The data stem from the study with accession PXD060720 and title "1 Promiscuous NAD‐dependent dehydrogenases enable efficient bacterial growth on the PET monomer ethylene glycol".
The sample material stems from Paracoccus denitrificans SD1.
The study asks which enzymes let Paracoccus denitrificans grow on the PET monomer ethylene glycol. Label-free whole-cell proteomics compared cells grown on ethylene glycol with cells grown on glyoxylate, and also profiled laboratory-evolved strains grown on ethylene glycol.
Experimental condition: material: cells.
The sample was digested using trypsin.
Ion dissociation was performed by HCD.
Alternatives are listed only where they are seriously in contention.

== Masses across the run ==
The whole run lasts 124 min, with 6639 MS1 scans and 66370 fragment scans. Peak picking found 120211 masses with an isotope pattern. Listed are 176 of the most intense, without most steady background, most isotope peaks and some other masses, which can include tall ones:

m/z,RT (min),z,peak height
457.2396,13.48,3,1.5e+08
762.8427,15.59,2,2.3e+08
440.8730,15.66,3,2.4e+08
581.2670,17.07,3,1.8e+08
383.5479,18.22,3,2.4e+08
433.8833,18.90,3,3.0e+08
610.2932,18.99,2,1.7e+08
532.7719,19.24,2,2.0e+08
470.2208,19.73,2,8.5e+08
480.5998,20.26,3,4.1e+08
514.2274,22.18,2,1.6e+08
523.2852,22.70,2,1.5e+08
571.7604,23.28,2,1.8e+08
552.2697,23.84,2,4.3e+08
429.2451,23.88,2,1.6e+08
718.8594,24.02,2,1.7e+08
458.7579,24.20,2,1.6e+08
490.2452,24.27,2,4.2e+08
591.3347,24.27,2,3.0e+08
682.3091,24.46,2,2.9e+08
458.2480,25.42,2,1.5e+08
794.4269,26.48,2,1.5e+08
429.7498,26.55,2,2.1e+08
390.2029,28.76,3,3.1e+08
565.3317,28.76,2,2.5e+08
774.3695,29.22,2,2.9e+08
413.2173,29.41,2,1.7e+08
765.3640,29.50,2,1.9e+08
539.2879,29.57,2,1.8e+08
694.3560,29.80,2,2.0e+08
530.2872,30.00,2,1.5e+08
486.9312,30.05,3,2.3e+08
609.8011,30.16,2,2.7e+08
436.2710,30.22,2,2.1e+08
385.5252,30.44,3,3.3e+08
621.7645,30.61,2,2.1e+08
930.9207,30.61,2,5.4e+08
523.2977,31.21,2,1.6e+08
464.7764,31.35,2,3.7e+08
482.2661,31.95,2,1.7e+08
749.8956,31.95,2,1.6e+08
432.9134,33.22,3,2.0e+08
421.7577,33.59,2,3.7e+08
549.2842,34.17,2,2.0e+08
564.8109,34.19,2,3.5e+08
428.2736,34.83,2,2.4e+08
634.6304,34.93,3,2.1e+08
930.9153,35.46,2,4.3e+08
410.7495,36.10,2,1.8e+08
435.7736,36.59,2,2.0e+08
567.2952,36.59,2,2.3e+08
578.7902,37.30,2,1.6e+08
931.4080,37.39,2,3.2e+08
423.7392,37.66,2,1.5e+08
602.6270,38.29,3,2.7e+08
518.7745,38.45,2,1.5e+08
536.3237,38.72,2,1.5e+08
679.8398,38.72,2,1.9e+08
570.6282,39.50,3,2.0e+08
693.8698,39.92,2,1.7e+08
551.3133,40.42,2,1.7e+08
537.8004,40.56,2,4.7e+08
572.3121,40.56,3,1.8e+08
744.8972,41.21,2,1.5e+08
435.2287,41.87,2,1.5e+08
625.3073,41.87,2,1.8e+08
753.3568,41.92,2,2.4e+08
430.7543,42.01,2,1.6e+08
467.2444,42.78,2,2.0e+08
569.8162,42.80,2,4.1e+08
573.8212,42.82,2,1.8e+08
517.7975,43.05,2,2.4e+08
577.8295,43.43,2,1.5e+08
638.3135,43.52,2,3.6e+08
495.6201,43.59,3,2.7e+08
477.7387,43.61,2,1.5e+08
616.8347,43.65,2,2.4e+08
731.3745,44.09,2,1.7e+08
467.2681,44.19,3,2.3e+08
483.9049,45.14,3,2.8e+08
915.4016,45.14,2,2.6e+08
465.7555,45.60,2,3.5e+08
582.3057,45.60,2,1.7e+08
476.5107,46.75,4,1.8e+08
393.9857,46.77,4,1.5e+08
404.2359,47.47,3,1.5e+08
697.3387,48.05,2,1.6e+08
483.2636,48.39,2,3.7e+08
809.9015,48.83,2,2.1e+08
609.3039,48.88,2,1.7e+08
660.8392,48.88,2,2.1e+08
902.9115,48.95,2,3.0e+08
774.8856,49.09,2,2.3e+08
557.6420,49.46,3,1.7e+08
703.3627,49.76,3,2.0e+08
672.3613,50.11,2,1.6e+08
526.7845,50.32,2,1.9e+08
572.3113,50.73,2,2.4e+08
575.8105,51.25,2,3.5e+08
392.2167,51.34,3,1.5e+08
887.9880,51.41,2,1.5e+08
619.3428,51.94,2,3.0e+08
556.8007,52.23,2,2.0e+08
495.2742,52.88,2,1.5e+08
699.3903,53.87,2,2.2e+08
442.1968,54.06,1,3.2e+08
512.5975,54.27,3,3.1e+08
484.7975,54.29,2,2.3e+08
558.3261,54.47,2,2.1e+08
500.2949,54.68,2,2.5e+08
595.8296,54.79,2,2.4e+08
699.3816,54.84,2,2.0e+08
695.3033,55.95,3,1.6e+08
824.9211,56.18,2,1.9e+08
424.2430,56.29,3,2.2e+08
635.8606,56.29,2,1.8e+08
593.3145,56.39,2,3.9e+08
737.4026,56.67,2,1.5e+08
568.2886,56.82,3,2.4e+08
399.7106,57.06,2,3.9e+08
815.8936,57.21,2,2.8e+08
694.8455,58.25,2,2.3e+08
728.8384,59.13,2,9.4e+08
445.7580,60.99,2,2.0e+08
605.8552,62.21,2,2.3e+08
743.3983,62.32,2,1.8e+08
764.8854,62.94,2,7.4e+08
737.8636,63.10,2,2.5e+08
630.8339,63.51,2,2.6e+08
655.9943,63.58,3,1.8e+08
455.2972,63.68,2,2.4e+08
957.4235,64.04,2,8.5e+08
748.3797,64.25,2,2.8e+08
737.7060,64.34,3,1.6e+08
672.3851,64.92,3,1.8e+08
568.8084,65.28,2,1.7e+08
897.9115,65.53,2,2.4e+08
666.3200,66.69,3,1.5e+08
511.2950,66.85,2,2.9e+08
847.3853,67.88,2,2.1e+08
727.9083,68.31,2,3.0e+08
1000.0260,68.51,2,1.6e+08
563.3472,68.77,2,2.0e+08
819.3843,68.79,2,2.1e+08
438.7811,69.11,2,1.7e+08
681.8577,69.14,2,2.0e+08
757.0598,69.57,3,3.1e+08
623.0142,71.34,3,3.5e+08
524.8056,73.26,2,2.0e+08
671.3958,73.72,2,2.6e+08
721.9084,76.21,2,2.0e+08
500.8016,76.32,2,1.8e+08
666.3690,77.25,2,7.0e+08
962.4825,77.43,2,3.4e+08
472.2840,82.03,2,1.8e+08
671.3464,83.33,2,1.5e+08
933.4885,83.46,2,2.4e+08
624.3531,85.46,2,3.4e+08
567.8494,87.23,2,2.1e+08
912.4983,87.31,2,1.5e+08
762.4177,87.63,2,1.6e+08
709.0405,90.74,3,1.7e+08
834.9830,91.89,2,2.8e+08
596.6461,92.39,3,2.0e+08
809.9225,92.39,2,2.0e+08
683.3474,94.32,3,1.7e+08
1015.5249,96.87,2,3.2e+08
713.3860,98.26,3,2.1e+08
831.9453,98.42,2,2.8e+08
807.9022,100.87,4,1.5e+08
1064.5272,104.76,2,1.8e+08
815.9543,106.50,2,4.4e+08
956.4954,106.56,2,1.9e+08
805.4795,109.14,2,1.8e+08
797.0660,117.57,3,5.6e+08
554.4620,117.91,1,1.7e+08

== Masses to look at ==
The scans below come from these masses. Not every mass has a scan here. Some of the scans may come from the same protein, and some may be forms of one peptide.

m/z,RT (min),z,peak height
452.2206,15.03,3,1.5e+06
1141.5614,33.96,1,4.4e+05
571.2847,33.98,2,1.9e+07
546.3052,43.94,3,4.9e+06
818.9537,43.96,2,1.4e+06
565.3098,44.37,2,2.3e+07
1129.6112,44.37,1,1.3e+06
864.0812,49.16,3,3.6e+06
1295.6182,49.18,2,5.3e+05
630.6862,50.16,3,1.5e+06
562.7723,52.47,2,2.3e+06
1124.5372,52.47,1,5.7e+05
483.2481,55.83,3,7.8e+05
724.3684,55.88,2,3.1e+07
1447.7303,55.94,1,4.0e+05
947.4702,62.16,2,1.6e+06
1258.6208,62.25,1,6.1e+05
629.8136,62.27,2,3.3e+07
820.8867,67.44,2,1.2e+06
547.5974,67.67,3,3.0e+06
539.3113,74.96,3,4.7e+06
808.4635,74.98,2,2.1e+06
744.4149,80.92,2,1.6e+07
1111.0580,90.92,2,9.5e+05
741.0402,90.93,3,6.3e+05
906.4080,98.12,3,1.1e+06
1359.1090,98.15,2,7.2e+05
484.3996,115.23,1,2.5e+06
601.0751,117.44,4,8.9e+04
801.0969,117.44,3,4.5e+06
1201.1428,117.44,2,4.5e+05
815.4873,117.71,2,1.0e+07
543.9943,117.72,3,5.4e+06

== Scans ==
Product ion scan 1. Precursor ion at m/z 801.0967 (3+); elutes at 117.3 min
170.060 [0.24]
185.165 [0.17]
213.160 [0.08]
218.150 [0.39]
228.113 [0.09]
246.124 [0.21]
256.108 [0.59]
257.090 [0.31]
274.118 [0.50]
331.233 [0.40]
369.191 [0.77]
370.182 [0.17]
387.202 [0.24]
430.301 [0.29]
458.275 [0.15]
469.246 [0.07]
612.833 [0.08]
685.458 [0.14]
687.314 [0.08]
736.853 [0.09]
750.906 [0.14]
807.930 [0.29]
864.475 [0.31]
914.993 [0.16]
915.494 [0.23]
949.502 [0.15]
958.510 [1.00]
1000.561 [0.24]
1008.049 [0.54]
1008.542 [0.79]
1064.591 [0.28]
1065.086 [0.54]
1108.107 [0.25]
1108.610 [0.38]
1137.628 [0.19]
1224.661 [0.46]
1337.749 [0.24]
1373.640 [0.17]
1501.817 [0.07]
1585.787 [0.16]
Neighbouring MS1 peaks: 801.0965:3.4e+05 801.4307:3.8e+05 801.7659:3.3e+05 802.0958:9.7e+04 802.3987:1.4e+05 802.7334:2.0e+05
Assigned peaks:
- 218.15: y2 +AK
- 331.23: y3 +L
- 430.30: y4 +V
- 685.46: y7 +AAI
- 1000.56: y10 +DAE
- 1137.63: y11 +H
- 1224.66: y12 +S
- 612.83: y12^2
- 1337.75: y13 +L
- 750.91: y14^2 +Y
- 807.93: y15^2 +N
- 864.48: y16^2 +L
- 914.99: y17^2 +T
- 958.51: y18^2 +S
- 1008.05: y19^2 +V
- 1064.59: y20^2 +L
- 1108.11: y21^2 +S
- 274.12: b2 +WS
- 387.20: b3 +L
- 949.50: y18-H2O^2
- 256.11: b2-H2O
- 369.19: b3-H2O
- 246.12: a2
- 185.17: internal LV-CO
- 213.16: internal LV
- 915.49: y17^2 iso1
- 1008.54: y19^2 iso1
- 1065.09: y20^2 iso1
- 1108.61: y21^2 iso1
Putative peptide: WSLVSTLNYLSHDAEAAIVLAK 99%
Protein: Cobaltochelatase subunit CobS (Pden_2189, A1B437)

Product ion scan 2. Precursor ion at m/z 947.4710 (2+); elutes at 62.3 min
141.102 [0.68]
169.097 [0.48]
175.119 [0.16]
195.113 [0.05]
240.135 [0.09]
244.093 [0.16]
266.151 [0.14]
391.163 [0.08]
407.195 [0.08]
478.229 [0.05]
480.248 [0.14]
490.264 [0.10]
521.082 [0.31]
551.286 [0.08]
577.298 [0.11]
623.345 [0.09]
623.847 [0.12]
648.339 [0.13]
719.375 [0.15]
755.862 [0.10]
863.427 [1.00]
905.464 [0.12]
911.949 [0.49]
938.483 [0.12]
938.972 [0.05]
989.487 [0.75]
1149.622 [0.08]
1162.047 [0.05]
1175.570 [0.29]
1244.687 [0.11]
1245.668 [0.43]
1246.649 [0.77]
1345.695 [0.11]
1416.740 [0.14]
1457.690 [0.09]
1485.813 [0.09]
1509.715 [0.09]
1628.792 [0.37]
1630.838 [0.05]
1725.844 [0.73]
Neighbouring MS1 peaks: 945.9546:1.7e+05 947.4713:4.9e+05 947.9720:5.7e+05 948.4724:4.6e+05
Assigned peaks:
- 175.12: y1 +R
- 490.26: y4 +EVS
- 989.49: y9
- 1175.57: y10 +W
- 1345.70: y12 +VA
- 1628.79: y15 +PDA
- 1725.84: y16 +P
- 863.43: y16^2
- 911.95: y17^2 +P
- 169.10: b2 +AP
- 266.15: b3 +P
- 478.23: b5 +PD
- 648.34: b7 +AV
- 719.38: b8 +A
- 905.46: b9 +W
- 141.10: a2
- 938.48: precursor-H2O^2
- 938.97: precursor-NH3^2
- 195.11: internal PP
- 407.20: internal PPPD
- 480.25: internal PPDAV
- 551.29: internal PPDAVA
- 577.30: internal PPPDAV
Putative peptide: APPPDAVAWPVSTDEVSR 99%
Protein: D-lactate dehydrogenase (cytochrome) (Pden_2187, A1B435)

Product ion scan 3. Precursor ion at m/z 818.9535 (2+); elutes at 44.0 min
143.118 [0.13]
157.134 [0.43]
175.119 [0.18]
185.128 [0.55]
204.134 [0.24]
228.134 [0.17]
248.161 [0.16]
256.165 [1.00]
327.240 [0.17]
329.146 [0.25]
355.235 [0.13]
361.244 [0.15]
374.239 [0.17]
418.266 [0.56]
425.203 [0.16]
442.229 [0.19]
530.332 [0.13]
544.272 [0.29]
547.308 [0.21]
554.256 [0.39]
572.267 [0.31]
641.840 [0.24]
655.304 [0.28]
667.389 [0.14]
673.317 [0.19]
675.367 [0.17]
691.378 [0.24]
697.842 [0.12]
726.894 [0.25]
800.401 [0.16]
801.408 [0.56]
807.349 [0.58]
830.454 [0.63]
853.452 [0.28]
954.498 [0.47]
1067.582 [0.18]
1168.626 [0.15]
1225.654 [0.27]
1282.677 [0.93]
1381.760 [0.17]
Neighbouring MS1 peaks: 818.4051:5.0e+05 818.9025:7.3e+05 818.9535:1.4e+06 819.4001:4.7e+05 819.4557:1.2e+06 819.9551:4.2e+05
Assigned peaks:
- 204.13: y2 +GK
- 374.24: y4 +GI
- 530.33: y6 +GV
- 667.39: y7 +H
- 853.45: y9 +GE
- 954.50: y10 +T
- 1067.58: y11 +I
- 1168.63: y12 +T
- 1225.65: y13 +G
- 1282.68: y14 +G
- 641.84: y14^2
- 691.38: y15^2 +V
- 726.89: y16^2 +A
- 185.13: b2 +AI
- 256.17: b3 +A
- 355.24: b4 +V
- 157.13: a2
- 327.24: a4
- 228.13: internal AVG
Putative peptide: AIAVGGTITGEHGVGIGK 99%
Protein: D-lactate dehydrogenase (cytochrome) (Pden_2187, A1B435)

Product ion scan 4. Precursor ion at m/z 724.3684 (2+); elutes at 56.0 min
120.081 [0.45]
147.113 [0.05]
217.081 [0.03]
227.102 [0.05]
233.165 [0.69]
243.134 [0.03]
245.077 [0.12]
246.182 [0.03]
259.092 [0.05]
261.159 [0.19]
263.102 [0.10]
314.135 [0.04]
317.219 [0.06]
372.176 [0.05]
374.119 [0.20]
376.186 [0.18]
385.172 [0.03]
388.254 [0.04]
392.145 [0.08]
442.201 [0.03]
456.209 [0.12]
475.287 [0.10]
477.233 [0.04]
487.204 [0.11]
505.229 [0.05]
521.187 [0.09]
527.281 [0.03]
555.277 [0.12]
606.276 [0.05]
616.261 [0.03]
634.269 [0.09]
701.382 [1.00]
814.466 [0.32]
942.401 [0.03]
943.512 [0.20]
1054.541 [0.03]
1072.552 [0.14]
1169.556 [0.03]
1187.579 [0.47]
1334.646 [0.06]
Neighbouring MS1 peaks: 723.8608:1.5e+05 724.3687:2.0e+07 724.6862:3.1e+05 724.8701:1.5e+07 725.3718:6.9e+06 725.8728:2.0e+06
Assigned peaks:
- 147.11: y1 +K
- 246.18: y2 +V
- 317.22: y3 +A
- 388.25: y4 +A
- 475.29: y5 +S
- 701.38: y7 +PE
- 814.47: y8 +L
- 943.51: y9 +E
- 1072.55: y10 +E
- 1187.58: y11 +D
- 1334.65: y12 +F
- 261.16: b2 +LF
- 376.19: b3 +D
- 505.23: b4 +E
- 634.27: b5 +E
- 1054.54: y10-H2O
- 616.26: b5-H2O
- 233.17: a2
- 477.23: a4
- 606.28: a5
- 217.08: internal ES
- 227.10: internal PE
- 243.13: internal EL
- 245.08: internal DE
- 259.09: internal EE
- 263.10: internal FD
- 314.14: internal PES
- 372.18: internal EEL
- 374.12: internal DEE
- 385.17: internal PESA
- 392.15: internal FDE
- 456.21: internal PESAA
- 487.20: internal DEEL
- 521.19: internal FDEE
- 555.28: internal PESAAV
- 120.08: imm(F)
Putative peptide: LFDEELPESAAVK 99%
Protein: Cobaltochelatase subunit CobS (Pden_2189, A1B437)

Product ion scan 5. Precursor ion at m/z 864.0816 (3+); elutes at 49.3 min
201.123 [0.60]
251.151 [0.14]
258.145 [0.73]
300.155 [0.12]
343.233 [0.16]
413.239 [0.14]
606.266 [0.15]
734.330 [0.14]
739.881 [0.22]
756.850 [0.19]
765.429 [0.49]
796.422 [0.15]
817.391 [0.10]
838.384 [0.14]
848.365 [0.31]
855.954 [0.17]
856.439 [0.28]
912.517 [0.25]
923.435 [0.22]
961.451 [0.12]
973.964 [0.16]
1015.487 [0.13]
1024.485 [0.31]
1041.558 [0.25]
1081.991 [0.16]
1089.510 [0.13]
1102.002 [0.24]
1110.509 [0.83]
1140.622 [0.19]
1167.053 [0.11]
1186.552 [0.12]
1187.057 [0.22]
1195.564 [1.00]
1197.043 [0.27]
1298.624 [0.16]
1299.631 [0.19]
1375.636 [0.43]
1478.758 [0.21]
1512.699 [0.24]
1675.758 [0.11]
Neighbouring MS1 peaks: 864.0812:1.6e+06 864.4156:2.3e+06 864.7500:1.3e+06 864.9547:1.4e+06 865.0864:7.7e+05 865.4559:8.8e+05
Assigned peaks:
- 606.27: y5
- 734.33: y6 +Q
- 848.37: y7 +N
- 961.45: y8 +I
- 1089.51: y9 +Q
- 1375.64: y12 +GTQ
- 1512.70: y13 +H
- 756.85: y13^2
- 1675.76: y14 +Y
- 838.38: y14^2
- 923.44: y16^2 +GL
- 973.96: y17^2 +T
- 1024.49: y18^2 +T
- 1081.99: y19^2 +D
- 1110.51: y20^2 +G
- 1167.05: y21^2 +L
- 1195.56: y22^2 +G
- 201.12: b2 +TV
- 258.15: b3 +G
- 1015.49: y18-H2O^2
- 1102.00: y20-NH3^2
- 1186.55: y22-H2O^2
- 1187.06: y22-NH3^2
Putative peptide: TVGLGDTTGLYHGTQQINQGQMDR 99%
Protein: Cobaltochelatase subunit CobS (Pden_2189, A1B437)

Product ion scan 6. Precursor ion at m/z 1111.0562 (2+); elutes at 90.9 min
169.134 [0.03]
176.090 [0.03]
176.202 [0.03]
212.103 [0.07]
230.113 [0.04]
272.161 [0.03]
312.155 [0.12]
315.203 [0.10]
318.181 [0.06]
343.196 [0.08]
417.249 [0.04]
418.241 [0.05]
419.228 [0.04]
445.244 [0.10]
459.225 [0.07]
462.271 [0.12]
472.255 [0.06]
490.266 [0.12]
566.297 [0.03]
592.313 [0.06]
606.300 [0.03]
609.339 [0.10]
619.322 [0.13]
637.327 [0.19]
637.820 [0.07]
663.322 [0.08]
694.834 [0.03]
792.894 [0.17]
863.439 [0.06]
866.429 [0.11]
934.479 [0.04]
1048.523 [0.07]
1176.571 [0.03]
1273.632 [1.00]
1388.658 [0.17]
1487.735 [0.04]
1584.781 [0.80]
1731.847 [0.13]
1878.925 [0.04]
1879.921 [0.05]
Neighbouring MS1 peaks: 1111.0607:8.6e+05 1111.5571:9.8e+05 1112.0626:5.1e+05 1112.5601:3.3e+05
Assigned peaks:
- 418.24: y4
- 606.30: y6 +GM
- 663.32: y7 +G
- 863.44: y9 +SL
- 934.48: y10 +A
- 1048.52: y11 +N
- 1176.57: y13 +GA
- 1273.63: y14 +P
- 1388.66: y15 +D
- 694.83: y15^2
- 1487.74: y16 +V
- 1584.78: y17 +P
- 792.89: y17^2
- 1731.85: y18 +F
- 866.43: y18^2
- 1878.93: y19 +F
- 230.11: b3 +ATG
- 343.20: b4 +L
- 490.27: b5 +F
- 637.33: b6 +F
- 212.10: b3-H2O
- 472.26: b5-H2O
- 619.32: b6-H2O
- 315.20: a4
- 462.27: a5
- 609.34: a6
- 272.16: internal TGL
- 312.16: internal PVD
- 318.18: internal GLF
- 419.23: internal TGLF
- 459.23: internal FPVD
- 1879.92: y19 iso1
Putative peptide: ATGLFFPVDPGANASLGGMAATR 99%
Protein: D-lactate dehydrogenase (cytochrome) (Pden_2187, A1B435)

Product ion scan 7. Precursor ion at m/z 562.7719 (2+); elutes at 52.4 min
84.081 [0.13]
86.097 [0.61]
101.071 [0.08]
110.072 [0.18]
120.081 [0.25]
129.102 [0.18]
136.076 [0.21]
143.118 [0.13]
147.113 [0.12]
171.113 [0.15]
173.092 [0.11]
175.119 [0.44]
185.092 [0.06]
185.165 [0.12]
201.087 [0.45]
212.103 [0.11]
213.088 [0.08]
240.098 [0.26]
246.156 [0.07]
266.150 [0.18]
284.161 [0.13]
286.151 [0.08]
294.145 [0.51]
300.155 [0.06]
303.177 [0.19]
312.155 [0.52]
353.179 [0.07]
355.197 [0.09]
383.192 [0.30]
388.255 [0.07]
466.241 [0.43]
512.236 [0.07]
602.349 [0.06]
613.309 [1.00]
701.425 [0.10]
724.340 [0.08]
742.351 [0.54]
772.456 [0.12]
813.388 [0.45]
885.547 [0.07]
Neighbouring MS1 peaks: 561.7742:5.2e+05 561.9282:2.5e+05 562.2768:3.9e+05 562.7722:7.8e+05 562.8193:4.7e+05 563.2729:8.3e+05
Assigned peaks:
- 175.12: y1 +R
- 303.18: y2 +Q
- 466.24: y3 +Y
- 613.31: y4 +F
- 742.35: y5 +E
- 813.39: y6 +A
- 213.09: b2 +[-17.0265]-QT
- 312.16: b3 +V
- 383.19: b4 +A
- 512.24: b5 +E
- 286.15: y2-NH3
- 724.34: y5-H2O
- 294.15: b3-H2O
- 185.09: a2
- 284.16: a3
- 355.20: a4
- 143.12: internal VA-CO
- 171.11: internal VA
- 173.09: internal AE-CO
- 201.09: internal AE
- 300.16: internal VAE
- 101.07: imm(Q)
- 120.08: imm(F)
- 136.08: imm(Y)
Putative peptide: [-17.0265]-QTVAEFYQR 99%
Protein: Cobaltochelatase subunit CobS (Pden_2189, A1B437)

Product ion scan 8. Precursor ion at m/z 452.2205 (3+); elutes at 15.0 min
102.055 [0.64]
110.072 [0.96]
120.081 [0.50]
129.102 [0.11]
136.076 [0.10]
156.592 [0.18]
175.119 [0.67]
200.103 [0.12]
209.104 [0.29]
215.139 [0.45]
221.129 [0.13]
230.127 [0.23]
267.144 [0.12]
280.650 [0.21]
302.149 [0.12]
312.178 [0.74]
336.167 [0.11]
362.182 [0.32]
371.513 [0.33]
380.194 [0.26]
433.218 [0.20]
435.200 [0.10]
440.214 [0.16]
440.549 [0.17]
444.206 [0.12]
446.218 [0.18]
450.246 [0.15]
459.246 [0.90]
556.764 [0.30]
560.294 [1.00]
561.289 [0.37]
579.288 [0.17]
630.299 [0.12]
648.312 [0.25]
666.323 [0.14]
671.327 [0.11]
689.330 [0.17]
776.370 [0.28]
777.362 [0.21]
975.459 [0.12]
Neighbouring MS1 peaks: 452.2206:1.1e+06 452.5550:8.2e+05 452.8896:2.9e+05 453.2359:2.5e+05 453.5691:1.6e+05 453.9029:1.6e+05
Assigned peaks:
- 175.12: y1 +R
- 312.18: y2 +H
- 156.59: y2^2
- 459.25: y3 +F
- 230.13: y3^2
- 560.29: y4 +T
- 280.65: y4^2
- 689.33: y5 +E
- 776.37: y6 +S
- 975.46: y8 +AQ
- 556.76: y9^2 +H
- 371.51: y9^3
- 380.19: b3 +ELH
- 579.29: b5 +AQ
- 666.32: b6 +S
- 671.33: y5-H2O
- 336.17: y5-H2O^2
- 444.21: y7-NH3^2
- 362.18: b3-H2O
- 433.22: b4-H2O
- 648.31: b6-H2O
- 102.06: a1
- 215.14: a2
- 446.22: precursor-H2O^3
- 200.10: internal AQ
- 209.10: internal HA
- 450.25: internal LHAQ
- 110.07: imm(H)
- 120.08: imm(F)
Putative peptide: ELHAQSETFHR 99%
Protein: D-lactate dehydrogenase (cytochrome) (Pden_2187, A1B435)

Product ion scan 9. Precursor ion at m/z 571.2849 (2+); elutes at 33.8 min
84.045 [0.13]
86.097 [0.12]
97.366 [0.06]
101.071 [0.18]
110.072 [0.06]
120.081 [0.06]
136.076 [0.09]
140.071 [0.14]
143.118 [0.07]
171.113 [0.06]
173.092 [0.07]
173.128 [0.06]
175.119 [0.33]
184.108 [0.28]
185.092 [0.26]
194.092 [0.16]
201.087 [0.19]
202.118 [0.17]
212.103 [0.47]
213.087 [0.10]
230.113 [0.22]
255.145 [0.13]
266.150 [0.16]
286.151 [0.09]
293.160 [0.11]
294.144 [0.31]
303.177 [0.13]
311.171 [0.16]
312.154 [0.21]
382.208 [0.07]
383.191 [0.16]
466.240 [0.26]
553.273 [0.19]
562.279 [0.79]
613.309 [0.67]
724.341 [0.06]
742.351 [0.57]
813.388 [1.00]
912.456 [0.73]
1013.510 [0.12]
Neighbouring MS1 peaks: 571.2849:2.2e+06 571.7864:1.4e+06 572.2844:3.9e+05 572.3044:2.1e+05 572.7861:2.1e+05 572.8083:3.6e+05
Against scan 7, the neutral mass is about 17.03 Da heavier. Shared peaks include that scan's y1, y2, y3, y4, y5 and y6. Shifted by that mass: scan 7's b2 to 230.11.
Assigned peaks:
- 175.12: y1 +R
- 303.18: y2 +Q
- 466.24: y3 +Y
- 613.31: y4 +F
- 742.35: y5 +E
- 813.39: y6 +A
- 912.46: y7 +V
- 1013.51: y8 +T
- 230.11: b2 +QT
- 286.15: y2-NH3
- 724.34: y5-H2O
- 212.10: b2-H2O
- 213.09: b2-NH3
- 311.17: b3-H2O
- 312.15: b3-NH3
- 382.21: b4-H2O
- 383.19: b4-NH3
- 101.07: a1
- 202.12: a2
- 562.28: precursor-H2O^2
- 143.12: internal VA-CO
- 171.11: internal VA
- 173.09: internal AE-CO
- 201.09: internal AE
- 84.05: imm(E-H2O)
- 120.08: imm(F)
- 136.08: imm(Y)
Putative peptide: QTVAEFYQR 99%
Protein: Cobaltochelatase subunit CobS (Pden_2189, A1B437)

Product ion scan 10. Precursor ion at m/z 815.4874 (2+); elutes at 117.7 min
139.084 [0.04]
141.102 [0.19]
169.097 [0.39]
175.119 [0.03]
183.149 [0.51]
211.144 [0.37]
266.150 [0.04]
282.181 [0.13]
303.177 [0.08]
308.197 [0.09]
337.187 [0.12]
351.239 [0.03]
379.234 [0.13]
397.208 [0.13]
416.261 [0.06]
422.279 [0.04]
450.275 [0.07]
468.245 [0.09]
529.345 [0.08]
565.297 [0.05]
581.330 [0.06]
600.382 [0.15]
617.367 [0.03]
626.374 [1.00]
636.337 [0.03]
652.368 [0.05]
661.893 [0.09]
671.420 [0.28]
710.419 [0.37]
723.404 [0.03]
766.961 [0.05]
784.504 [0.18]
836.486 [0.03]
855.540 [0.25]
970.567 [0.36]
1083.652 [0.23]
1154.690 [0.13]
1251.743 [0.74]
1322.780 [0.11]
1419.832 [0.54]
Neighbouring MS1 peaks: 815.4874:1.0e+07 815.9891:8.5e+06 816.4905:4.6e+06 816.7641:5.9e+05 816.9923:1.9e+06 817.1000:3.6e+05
Assigned peaks:
- 175.12: y1 +R
- 303.18: y3 +GA
- 416.26: y4 +L
- 529.35: y5 +L
- 600.38: y6 +A
- 671.42: y7 +A
- 784.50: y8 +L
- 855.54: y9 +A
- 970.57: y10 +D
- 1083.65: y11 +L
- 1154.69: y12 +A
- 1251.74: y13 +P
- 626.37: y13^2
- 1322.78: y14 +A
- 661.89: y14^2
- 1419.83: y15 +P
- 710.42: y15^2
- 766.96: y16^2 +I
- 211.14: b2 +PI
- 308.20: b3 +P
- 379.23: b4 +A
- 617.37: y13-H2O^2
- 183.15: a2
- 351.24: a4
- 141.10: internal PA-CO
- 169.10: internal PA
- 266.15: internal PAP
- 282.18: internal IPA
- 337.19: internal PAPA
- 397.21: internal PALD
- 468.25: internal PALDA
- 565.30: internal PAPALD
- 581.33: internal PALDAL
Putative peptide: PIPAPALDALAALLGAR 99%
Protein: D-lactate dehydrogenase (cytochrome) (Pden_2187, A1B435)

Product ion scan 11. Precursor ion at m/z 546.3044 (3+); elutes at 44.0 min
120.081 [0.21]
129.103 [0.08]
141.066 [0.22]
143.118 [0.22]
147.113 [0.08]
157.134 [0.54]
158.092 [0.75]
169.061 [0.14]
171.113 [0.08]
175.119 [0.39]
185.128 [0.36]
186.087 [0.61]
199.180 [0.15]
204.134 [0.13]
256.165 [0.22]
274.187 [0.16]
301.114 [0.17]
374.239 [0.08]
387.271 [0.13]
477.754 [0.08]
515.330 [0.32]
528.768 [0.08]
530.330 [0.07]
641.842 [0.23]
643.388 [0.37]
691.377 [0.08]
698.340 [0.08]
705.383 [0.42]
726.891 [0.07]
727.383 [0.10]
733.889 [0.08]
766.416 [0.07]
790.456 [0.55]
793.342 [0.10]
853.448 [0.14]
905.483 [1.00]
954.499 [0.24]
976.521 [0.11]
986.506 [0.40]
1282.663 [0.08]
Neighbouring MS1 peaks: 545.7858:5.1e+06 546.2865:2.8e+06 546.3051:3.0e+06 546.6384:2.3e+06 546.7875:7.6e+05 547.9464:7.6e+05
The same neutral mass as scan 3, in a different charge state and at about the same time. Shared peaks include scan 3's y4, y6, y9, y10, y14, y14^2, y15^2 and y16^2.
Assigned peaks:
- 147.11: y1 +K
- 204.13: y2 +G
- 374.24: y4 +GI
- 530.33: y6 +GV
- 853.45: y9 +GEH
- 954.50: y10 +T
- 477.75: y10^2
- 1282.66: y14
- 641.84: y14^2
- 691.38: y15^2 +V
- 726.89: y16^2 +A
- 185.13: b2 +AI
- 256.17: b3 +A
- 129.10: y1-H2O
- 157.13: a2
Putative peptide: AIAVGGTITGEHGVGIGK 99%
Protein: D-lactate dehydrogenase (cytochrome) (Pden_2187, A1B435)
Probable second peptide in the scan: NADFQQLVR, 2+, precursor 545.78. Ions: y1 175.12, b2 186.09, y2 274.19, b3 301.11, y3 387.27, y4 515.33, y5 643.39, y6 790.46, y7 905.48, y8 976.52

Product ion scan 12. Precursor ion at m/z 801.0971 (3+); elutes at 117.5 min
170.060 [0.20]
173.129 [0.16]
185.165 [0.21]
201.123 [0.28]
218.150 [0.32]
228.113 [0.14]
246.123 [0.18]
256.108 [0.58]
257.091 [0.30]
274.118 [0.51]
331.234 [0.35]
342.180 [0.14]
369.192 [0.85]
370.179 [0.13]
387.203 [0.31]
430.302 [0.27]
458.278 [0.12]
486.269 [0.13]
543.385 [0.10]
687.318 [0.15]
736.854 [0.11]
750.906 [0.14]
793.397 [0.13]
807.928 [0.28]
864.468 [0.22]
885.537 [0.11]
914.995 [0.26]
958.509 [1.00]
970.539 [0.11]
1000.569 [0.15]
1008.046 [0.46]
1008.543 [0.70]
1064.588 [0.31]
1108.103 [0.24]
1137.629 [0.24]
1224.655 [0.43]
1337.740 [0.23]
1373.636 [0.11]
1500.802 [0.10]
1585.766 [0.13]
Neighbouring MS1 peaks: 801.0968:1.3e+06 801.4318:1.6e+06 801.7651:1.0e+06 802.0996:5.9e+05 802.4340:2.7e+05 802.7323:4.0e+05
Same precursor as scan 1 and at about the same time. Recurring here: that scan's y14^2, y15^2, y16^2, y17^2, y18^2, y19^2, y20^2 and y21^2.
Assigned peaks:
- 218.15: y2 +AK
- 331.23: y3 +L
- 430.30: y4 +V
- 543.39: y5 +I
- 885.54: y9
- 1000.57: y10 +D
- 1137.63: y11 +H
- 1224.66: y12 +S
- 1337.74: y13 +L
- 1500.80: y14 +Y
- 750.91: y14^2
- 807.93: y15^2 +N
- 864.47: y16^2 +L
- 915.00: y17^2 +T
- 958.51: y18^2 +S
- 1008.05: y19^2 +V
- 1064.59: y20^2 +L
- 1108.10: y21^2 +S
- 274.12: b2 +WS
- 387.20: b3 +L
- 486.27: b4 +V
- 201.12: y2-NH3
- 256.11: b2-H2O
- 369.19: b3-H2O
- 246.12: a2
- 458.28: a4
- 1008.54: y19^2 iso1
Putative peptide: WSLVSTLNYLSHDAEAAIVLAK 99%
Protein: Cobaltochelatase subunit CobS (Pden_2189, A1B437)

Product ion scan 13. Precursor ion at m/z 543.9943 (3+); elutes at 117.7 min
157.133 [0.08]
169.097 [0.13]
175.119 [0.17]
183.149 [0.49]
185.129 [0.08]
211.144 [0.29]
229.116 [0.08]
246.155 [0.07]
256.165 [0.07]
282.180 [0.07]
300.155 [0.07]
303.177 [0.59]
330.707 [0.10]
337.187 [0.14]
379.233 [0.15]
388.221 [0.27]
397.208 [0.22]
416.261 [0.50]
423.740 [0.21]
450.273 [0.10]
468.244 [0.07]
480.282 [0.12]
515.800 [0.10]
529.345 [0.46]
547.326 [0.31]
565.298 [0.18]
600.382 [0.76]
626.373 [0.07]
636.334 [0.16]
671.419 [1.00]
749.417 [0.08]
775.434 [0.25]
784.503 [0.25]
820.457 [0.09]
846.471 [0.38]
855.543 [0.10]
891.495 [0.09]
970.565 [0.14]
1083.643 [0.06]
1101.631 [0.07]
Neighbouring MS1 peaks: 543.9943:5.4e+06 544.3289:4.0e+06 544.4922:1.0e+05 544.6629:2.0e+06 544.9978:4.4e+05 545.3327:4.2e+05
The same neutral mass as scan 10, at another charge and at about the same time. Recurring here: that scan's y5, y6, y7, y8, y9, y10, y11 and y13^2.
Assigned peaks:
- 175.12: y1 +R
- 246.16: y2 +A
- 303.18: y3 +G
- 416.26: y4 +L
- 529.35: y5 +L
- 600.38: y6 +A
- 671.42: y7 +A
- 784.50: y8 +L
- 855.54: y9 +A
- 970.57: y10 +D
- 1083.64: y11 +L
- 626.37: y13^2 +PA
- 211.14: b2 +PI
- 379.23: b4 +PA
- 547.33: b6 +PA
- 775.43: b8 +LD
- 846.47: b9 +A
- 1101.63: b12 +LAA
- 183.15: a2
- 157.13: internal AL-CO
- 169.10: internal PA
- 185.13: internal AL
- 229.12: internal LD
- 256.17: internal ALA
- 282.18: internal IPA
- 300.16: internal ALD
- 337.19: internal PAPA
- 397.21: internal PALD
- 450.27: internal PAPAL
- 468.24: internal PALDA
- 565.30: internal PAPALD
Putative peptide: PIPAPALDALAALLGAR 99%
Protein: D-lactate dehydrogenase (cytochrome) (Pden_2187, A1B435)

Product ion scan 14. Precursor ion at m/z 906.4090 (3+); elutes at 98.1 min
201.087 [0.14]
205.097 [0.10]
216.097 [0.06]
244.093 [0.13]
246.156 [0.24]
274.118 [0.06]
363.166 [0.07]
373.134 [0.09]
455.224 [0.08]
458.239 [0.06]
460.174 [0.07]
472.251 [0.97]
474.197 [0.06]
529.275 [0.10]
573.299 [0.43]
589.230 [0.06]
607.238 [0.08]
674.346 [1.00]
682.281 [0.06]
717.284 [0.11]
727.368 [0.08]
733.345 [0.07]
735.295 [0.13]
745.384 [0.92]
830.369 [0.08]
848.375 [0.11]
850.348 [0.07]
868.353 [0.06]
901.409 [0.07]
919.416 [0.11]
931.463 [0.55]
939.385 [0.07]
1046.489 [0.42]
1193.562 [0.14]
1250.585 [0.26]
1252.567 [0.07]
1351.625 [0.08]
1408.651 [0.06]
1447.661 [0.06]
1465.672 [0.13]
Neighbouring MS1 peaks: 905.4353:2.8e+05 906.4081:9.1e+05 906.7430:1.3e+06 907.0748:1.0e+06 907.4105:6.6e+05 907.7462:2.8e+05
Assigned peaks:
- 246.16: y2 +AR
- 472.25: y4 +PE
- 573.30: y5 +T
- 674.35: y6 +T
- 745.38: y7 +A
- 931.46: y8 +W
- 1046.49: y9 +D
- 1193.56: y10 +F
- 1250.59: y11 +G
- 1351.63: y12 +T
- 1408.65: y13 +G
- 1465.67: y14 +G
- 733.35: y14^2
- 244.09: b3 +GDA
- 373.13: b4 +E
- 607.24: b6 +SF
- 735.30: b8 +GA
- 848.38: b9 +L
- 919.42: b10 +A
- 455.22: y4-NH3
- 727.37: y7-H2O
- 1447.66: y14-H2O
- 589.23: b6-H2O
- 717.28: b8-H2O
- 830.37: b9-H2O
- 901.41: b10-H2O
- 216.10: a3
- 201.09: internal AE
- 205.10: internal FG
- 363.17: internal SFGA
- 474.20: internal DWAT
Putative peptide: GDAESFGALAGEFGGTGFDWATTPEAR 99%
Protein: D-lactate dehydrogenase (cytochrome) (Pden_2187, A1B435)

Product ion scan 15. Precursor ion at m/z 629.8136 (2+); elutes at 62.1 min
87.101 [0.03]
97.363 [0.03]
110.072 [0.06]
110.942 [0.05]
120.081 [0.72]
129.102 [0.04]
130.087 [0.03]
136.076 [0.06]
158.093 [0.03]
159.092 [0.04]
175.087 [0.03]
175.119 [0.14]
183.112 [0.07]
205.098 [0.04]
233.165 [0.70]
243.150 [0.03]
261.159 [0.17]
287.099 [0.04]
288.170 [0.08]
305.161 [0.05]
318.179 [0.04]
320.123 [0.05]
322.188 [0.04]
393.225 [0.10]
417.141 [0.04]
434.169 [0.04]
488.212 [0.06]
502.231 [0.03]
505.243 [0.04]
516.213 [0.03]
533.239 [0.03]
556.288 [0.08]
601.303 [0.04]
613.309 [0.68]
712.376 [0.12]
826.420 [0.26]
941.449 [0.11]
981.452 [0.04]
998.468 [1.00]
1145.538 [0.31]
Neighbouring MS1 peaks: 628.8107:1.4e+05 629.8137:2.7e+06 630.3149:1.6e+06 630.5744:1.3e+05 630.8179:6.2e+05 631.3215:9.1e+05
Assigned peaks:
- 175.12: y1 +R
- 322.19: y2 +F
- 393.23: y3 +A
- 556.29: y4 +Y
- 613.31: y5 +G
- 712.38: y6 +V
- 826.42: y7 +N
- 941.45: y8 +D
- 998.47: y9 +G
- 1145.54: y10 +F
- 261.16: b2 +IF
- 318.18: b3 +G
- 158.09: y1-NH3
- 305.16: y2-NH3
- 243.15: b2-H2O
- 233.17: a2
- 205.10: internal FG
- 287.10: internal GDN
- 320.12: internal FGD
- 434.17: internal FGDN
- 120.08: imm(F)
- 136.08: imm(Y)
Putative peptide: IFGDNVGYAFR 99%
Protein: Cobaltochelatase subunit CobS (Pden_2189, A1B437)

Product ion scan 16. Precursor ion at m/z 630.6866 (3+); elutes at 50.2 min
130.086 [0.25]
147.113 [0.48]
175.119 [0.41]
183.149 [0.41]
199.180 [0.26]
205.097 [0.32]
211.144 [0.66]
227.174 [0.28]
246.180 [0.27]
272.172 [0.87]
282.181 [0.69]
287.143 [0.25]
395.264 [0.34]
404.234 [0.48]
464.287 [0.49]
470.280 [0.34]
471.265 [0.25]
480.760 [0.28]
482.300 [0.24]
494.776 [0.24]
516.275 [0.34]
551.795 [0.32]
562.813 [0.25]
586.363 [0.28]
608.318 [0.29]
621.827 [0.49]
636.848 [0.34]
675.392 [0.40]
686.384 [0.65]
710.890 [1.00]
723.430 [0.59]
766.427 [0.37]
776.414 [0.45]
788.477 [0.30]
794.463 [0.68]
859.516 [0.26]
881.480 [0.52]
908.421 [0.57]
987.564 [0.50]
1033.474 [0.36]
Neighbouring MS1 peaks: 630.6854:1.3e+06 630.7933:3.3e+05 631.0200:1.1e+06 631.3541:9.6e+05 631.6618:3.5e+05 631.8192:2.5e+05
Assigned peaks:
- 147.11: y1 +K
- 246.18: y2 +V
- 675.39: y7
- 788.48: y8 +I
- 859.52: y9 +A
- 987.56: y11 +GA
- 562.81: y12^2 +H
- 710.89: y15^2 +PAQ
- 776.41: y16^2 +M
- 881.48: y18^2 +PL
- 470.28: b4
- 766.43: b7 +PAQ
- 480.76: b9^2 +HG
- 516.28: b10^2 +A
- 551.80: b11^2 +A
- 636.85: b13^2 +IG
- 686.38: b14^2 +V
- 130.09: y1-NH3
- 183.15: internal PL-CO
- 211.14: internal PL
Putative peptide: KPLMPAQHGAAIGVMAAVK 99%
Protein: D-lactate dehydrogenase (cytochrome) (Pden_2187, A1B435)

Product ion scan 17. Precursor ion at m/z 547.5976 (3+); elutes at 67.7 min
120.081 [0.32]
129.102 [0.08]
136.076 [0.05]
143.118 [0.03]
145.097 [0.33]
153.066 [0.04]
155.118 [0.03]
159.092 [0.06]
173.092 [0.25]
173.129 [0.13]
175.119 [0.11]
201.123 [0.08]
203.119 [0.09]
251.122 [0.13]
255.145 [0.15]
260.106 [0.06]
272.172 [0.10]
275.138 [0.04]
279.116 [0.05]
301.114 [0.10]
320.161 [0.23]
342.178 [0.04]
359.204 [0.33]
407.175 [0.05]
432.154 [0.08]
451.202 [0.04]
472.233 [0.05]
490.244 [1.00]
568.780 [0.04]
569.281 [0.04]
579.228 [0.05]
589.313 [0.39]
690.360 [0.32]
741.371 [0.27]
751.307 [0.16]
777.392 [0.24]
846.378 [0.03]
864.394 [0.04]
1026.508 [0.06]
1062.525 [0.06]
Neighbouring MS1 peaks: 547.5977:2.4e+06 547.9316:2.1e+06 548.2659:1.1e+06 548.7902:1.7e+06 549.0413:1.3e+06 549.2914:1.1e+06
Assigned peaks:
- 175.12: y1 +R
- 272.17: y2 +P
- 359.20: y3 +S
- 490.24: y4 +M
- 589.31: y5 +V
- 690.36: y6 +T
- 777.39: y7 +S
- 1062.53: y10 +GDL
- 173.09: b2 +TA
- 320.16: b3 +F
- 451.20: b4 +M
- 751.31: b7 +QGD
- 864.39: b8 +L
- 255.15: y2-NH3
- 342.18: y3-NH3
- 472.23: y4-H2O
- 846.38: b8-H2O
- 145.10: a2
- 173.13: internal LS-CO
- 201.12: internal LS
- 251.12: internal FM-CO
- 260.11: internal MQ
- 279.12: internal FM
- 301.11: internal QGD
- 407.18: internal FMQ
- 432.15: internal MQGD
- 120.08: imm(F)
Putative peptide: TAFMQGDLSTVMSPR 99%
Protein: Cobaltochelatase subunit CobS (Pden_2189, A1B437)

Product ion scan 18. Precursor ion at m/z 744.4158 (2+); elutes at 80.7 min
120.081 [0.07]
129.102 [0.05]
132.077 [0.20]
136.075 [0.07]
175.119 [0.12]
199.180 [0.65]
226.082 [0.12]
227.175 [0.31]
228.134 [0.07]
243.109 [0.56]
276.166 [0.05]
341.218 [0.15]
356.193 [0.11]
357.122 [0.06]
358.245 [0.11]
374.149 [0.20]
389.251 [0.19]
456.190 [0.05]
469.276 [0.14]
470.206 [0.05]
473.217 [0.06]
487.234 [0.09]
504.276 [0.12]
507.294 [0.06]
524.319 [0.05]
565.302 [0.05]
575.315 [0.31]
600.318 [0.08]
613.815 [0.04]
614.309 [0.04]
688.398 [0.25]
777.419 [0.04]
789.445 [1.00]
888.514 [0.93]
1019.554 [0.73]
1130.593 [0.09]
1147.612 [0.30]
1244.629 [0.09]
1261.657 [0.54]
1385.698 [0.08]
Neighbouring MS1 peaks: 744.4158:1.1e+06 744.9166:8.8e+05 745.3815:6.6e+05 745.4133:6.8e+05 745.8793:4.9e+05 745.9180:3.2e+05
Assigned peaks:
- 175.12: y1 +R
- 276.17: y2 +T
- 389.25: y3 +L
- 504.28: y4 +D
- 575.32: y5 +A
- 688.40: y6 +L
- 789.45: y7 +T
- 888.51: y8 +V
- 1019.55: y9 +M
- 1147.61: y10 +Q
- 1261.66: y11 +N
- 227.18: b2 +II
- 341.22: b3 +N
- 469.28: b4 +Q
- 600.32: b5 +M
- 1130.59: y10-NH3
- 565.30: y10-H2O^2
- 1244.63: y11-NH3
- 199.18: a2
- 228.13: internal IN
- 243.11: internal NQ
- 356.19: internal INQ
- 374.15: internal NQM
- 473.22: internal NQMV
- 487.23: internal INQM
Putative peptide: IINQMVTLADLTR 99%
Protein: Cobaltochelatase subunit CobS (Pden_2189, A1B437)

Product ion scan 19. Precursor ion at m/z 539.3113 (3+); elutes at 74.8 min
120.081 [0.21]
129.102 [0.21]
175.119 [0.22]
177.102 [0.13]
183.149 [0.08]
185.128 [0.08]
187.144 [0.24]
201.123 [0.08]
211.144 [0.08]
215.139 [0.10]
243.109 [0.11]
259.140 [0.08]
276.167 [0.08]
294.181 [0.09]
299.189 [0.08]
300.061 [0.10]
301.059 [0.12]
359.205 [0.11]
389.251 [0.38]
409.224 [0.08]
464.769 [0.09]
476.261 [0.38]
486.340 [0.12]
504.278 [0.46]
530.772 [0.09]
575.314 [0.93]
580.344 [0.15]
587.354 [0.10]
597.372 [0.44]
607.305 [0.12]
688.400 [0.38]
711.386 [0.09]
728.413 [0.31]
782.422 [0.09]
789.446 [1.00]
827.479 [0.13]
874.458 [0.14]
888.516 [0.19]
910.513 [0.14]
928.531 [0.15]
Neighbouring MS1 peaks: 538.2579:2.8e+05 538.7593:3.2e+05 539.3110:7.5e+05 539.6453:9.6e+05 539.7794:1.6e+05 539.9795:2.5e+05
Against scan 18, the neutral mass is about 128.10 Da heavier. Recurring here: scan 18's y1, y2, y3, y4, y5, y6, y7 and y8. Moved by the same mass: scan 18's b4 to 597.37 (b5 here), b5 to 728.41 (b6 here).
Assigned peaks:
- 175.12: y1 +R
- 276.17: y2 +T
- 389.25: y3 +L
- 504.28: y4 +D
- 575.31: y5 +A
- 688.40: y6 +L
- 789.45: y7 +T
- 888.52: y8 +V
- 597.37: b5
- 299.19: b5^2
- 728.41: b6 +M
- 827.48: b7 +V
- 928.53: b8 +T
- 464.77: b8^2
- 259.14: y2-NH3
- 580.34: b5-NH3
- 711.39: b6-NH3
- 910.51: b8-H2O
- 185.13: internal LA
- 187.14: internal TL-CO
- 201.12: internal VT
- 215.14: internal TL
- 243.11: internal NQ
Putative peptide: KIINQMVTLADLTR 99%
Protein: Cobaltochelatase subunit CobS (Pden_2189, A1B437)

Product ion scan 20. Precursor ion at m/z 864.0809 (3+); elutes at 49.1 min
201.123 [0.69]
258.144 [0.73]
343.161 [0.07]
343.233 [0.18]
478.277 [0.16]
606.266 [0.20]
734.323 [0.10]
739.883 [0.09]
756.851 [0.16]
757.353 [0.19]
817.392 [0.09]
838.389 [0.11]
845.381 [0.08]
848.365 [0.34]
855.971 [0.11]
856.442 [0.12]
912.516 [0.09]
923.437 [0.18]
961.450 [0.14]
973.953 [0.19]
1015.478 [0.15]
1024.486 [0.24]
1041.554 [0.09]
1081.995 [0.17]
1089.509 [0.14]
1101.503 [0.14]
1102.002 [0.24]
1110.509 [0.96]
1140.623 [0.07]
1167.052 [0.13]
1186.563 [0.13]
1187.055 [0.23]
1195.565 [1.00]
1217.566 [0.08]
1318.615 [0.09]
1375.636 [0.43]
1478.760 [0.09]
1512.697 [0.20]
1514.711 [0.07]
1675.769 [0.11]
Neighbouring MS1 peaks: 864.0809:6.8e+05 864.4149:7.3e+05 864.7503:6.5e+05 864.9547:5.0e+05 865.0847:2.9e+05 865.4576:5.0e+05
The same precursor as scan 5 and at about the same time. Recurring here: that scan's y14^2, y16^2, y17^2, y18^2, y19^2, y20^2, y21^2 and y22^2.
Assigned peaks:
- 606.27: y5
- 734.32: y6 +Q
- 848.37: y7 +N
- 961.45: y8 +I
- 1089.51: y9 +Q
- 1217.57: y10 +Q
- 1318.62: y11 +T
- 1375.64: y12 +G
- 1512.70: y13 +H
- 756.85: y13^2
- 1675.77: y14 +Y
- 838.39: y14^2
- 923.44: y16^2 +GL
- 973.95: y17^2 +T
- 1024.49: y18^2 +T
- 1082.00: y19^2 +D
- 1110.51: y20^2 +G
- 1167.05: y21^2 +L
- 1195.57: y22^2 +G
- 201.12: b2 +TV
- 258.14: b3 +G
- 1015.48: y18-H2O^2
- 1101.50: y20-H2O^2
- 1102.00: y20-NH3^2
- 1186.56: y22-H2O^2
- 1187.06: y22-NH3^2
- 343.16: internal GLGD
- 757.35: y13^2 iso1
Putative peptide: TVGLGDTTGLYHGTQQINQGQMDR 99%
Protein: Cobaltochelatase subunit CobS (Pden_2189, A1B437)

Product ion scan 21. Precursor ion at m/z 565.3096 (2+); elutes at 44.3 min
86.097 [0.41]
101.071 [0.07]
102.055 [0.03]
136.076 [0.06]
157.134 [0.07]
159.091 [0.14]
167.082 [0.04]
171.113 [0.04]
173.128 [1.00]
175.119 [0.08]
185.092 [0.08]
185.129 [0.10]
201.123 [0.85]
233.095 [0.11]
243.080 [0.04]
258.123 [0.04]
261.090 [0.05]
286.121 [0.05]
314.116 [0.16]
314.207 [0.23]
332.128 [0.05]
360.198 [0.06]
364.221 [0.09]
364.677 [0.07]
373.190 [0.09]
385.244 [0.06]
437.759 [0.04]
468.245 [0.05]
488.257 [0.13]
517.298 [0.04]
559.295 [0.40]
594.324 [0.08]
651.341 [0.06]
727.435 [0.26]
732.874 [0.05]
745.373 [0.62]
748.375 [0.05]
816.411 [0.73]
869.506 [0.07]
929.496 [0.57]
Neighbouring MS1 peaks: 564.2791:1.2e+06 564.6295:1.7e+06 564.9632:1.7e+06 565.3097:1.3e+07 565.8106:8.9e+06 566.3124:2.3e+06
Assigned peaks:
- 175.12: y1 +R
- 360.20: y3 +NA
- 488.26: y4 +Q
- 559.30: y5 +A
- 745.37: y6 +W
- 373.19: y6^2
- 816.41: y7 +A
- 929.50: y8 +I
- 201.12: b2 +TV
- 314.21: b3 +I
- 385.24: b4 +A
- 364.68: y6-NH3^2
- 173.13: a2
- 157.13: internal IA-CO
- 185.13: internal IA
- 258.12: internal AW
- 86.10: imm(L/I)
- 101.07: imm(Q)
- 159.09: imm(W)
Putative peptide: TVIAWAQNAR 99%
Protein: Cobaltochelatase subunit CobS (Pden_2189, A1B437)

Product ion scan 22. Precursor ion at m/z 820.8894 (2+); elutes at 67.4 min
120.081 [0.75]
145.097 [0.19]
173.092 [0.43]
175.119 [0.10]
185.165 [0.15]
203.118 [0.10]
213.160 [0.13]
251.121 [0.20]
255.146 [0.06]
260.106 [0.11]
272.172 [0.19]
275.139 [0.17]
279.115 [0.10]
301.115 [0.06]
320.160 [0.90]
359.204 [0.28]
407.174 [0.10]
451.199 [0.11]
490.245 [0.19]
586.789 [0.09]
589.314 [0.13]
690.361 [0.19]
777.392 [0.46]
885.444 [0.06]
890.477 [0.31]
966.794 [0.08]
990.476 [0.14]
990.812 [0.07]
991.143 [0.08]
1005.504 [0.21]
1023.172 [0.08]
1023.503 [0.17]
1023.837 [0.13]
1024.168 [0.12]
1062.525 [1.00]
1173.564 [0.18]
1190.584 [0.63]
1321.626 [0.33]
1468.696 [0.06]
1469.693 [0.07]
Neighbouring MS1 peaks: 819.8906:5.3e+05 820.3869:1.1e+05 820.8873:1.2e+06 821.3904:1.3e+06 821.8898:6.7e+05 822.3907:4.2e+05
The same neutral mass as scan 17, in a different charge state and at about the same time. The peaks in common include scan 17's y1, y2, y3, y4, y5, y6, y7 and y10.
Assigned peaks:
- 175.12: y1 +R
- 272.17: y2 +P
- 359.20: y3 +S
- 490.25: y4 +M
- 589.31: y5 +V
- 690.36: y6 +T
- 777.39: y7 +S
- 890.48: y8 +L
- 1005.50: y9 +D
- 1062.53: y10 +G
- 1190.58: y11 +Q
- 1321.63: y12 +M
- 1468.70: y13 +F
- 173.09: b2 +TA
- 320.16: b3 +F
- 451.20: b4 +M
- 255.15: y2-NH3
- 1173.56: y11-NH3
- 586.79: y11-H2O^2
- 145.10: a2
- 251.12: internal FM-CO
- 260.11: internal MQ
- 279.12: internal FM
- 301.12: internal QGD
- 407.17: internal FMQ
- 120.08: imm(F)
- 1469.69: y13 iso1
Putative peptide: TAFMQGDLSTVMSPR 99%
Protein: Cobaltochelatase subunit CobS (Pden_2189, A1B437)

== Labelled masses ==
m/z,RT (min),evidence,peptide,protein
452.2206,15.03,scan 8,ELHAQSETFHR,D-lactate dehydrogenase (cytochrome) (A1B435)
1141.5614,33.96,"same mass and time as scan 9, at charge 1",QTVAEFYQR,Cobaltochelatase subunit CobS (A1B437)
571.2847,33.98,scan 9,QTVAEFYQR,Cobaltochelatase subunit CobS (A1B437)
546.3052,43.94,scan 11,AIAVGGTITGEHGVGIGK,D-lactate dehydrogenase (cytochrome) (A1B435)
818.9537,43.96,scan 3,AIAVGGTITGEHGVGIGK,D-lactate dehydrogenase (cytochrome) (A1B435)
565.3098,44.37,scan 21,TVIAWAQNAR,Cobaltochelatase subunit CobS (A1B437)
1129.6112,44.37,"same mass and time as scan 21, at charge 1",TVIAWAQNAR,Cobaltochelatase subunit CobS (A1B437)
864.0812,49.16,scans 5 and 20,TVGLGDTTGLYHGTQQINQGQMDR,Cobaltochelatase subunit CobS (A1B437)
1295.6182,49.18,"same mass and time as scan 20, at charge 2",TVGLGDTTGLYHGTQQINQGQMDR,Cobaltochelatase subunit CobS (A1B437)
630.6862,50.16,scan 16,KPLMPAQHGAAIGVMAAVK,D-lactate dehydrogenase (cytochrome) (A1B435)
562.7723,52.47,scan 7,[-17.0265]-QTVAEFYQR,Cobaltochelatase subunit CobS (A1B437)
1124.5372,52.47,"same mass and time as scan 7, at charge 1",[-17.0265]-QTVAEFYQR,Cobaltochelatase subunit CobS (A1B437)
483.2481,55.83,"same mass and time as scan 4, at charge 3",LFDEELPESAAVK,Cobaltochelatase subunit CobS (A1B437)
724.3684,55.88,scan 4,LFDEELPESAAVK,Cobaltochelatase subunit CobS (A1B437)
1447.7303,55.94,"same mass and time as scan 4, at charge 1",LFDEELPESAAVK,Cobaltochelatase subunit CobS (A1B437)
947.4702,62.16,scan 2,APPPDAVAWPVSTDEVSR,D-lactate dehydrogenase (cytochrome) (A1B435)
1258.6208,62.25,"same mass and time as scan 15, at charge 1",IFGDNVGYAFR,Cobaltochelatase subunit CobS (A1B437)
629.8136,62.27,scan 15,IFGDNVGYAFR,Cobaltochelatase subunit CobS (A1B437)
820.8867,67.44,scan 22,TAFMQGDLSTVMSPR,Cobaltochelatase subunit CobS (A1B437)
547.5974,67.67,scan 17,TAFMQGDLSTVMSPR,Cobaltochelatase subunit CobS (A1B437)
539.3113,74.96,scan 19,KIINQMVTLADLTR,Cobaltochelatase subunit CobS (A1B437)
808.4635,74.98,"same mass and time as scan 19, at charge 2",KIINQMVTLADLTR,Cobaltochelatase subunit CobS (A1B437)
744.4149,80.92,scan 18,IINQMVTLADLTR,Cobaltochelatase subunit CobS (A1B437)
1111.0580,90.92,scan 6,ATGLFFPVDPGANASLGGMAATR,D-lactate dehydrogenase (cytochrome) (A1B435)
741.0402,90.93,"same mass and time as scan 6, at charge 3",ATGLFFPVDPGANASLGGMAATR,D-lactate dehydrogenase (cytochrome) (A1B435)
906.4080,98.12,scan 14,GDAESFGALAGEFGGTGFDWATTPEAR,D-lactate dehydrogenase (cytochrome) (A1B435)
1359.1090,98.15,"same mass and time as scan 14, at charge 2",GDAESFGALAGEFGGTGFDWATTPEAR,D-lactate dehydrogenase (cytochrome) (A1B435)
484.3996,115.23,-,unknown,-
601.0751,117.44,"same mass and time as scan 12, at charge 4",WSLVSTLNYLSHDAEAAIVLAK,Cobaltochelatase subunit CobS (A1B437)
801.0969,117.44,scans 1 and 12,WSLVSTLNYLSHDAEAAIVLAK,Cobaltochelatase subunit CobS (A1B437)
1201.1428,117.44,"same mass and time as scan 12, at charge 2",WSLVSTLNYLSHDAEAAIVLAK,Cobaltochelatase subunit CobS (A1B437)
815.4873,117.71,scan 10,PIPAPALDALAALLGAR,D-lactate dehydrogenase (cytochrome) (A1B435)
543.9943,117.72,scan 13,PIPAPALDALAALLGAR,D-lactate dehydrogenase (cytochrome) (A1B435)

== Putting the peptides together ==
- Scans 1, 4, 5, 7, 9, 12, 15, 17, 18, 19, 20, 21 and 22: 9 peptides of Cobaltochelatase subunit CobS (Pden_2189, A1B437). These scans cover residues 183-228, 239-288 and 301-322 of its 324 residues.
- Scans 2, 3, 6, 8, 10, 11, 13, 14 and 16: 7 peptides of D-lactate dehydrogenase (cytochrome) (Pden_2187, A1B435). These scans cover residues 2-18, 27-55, 124-146, 286-312 and 404-440 of its 459 residues.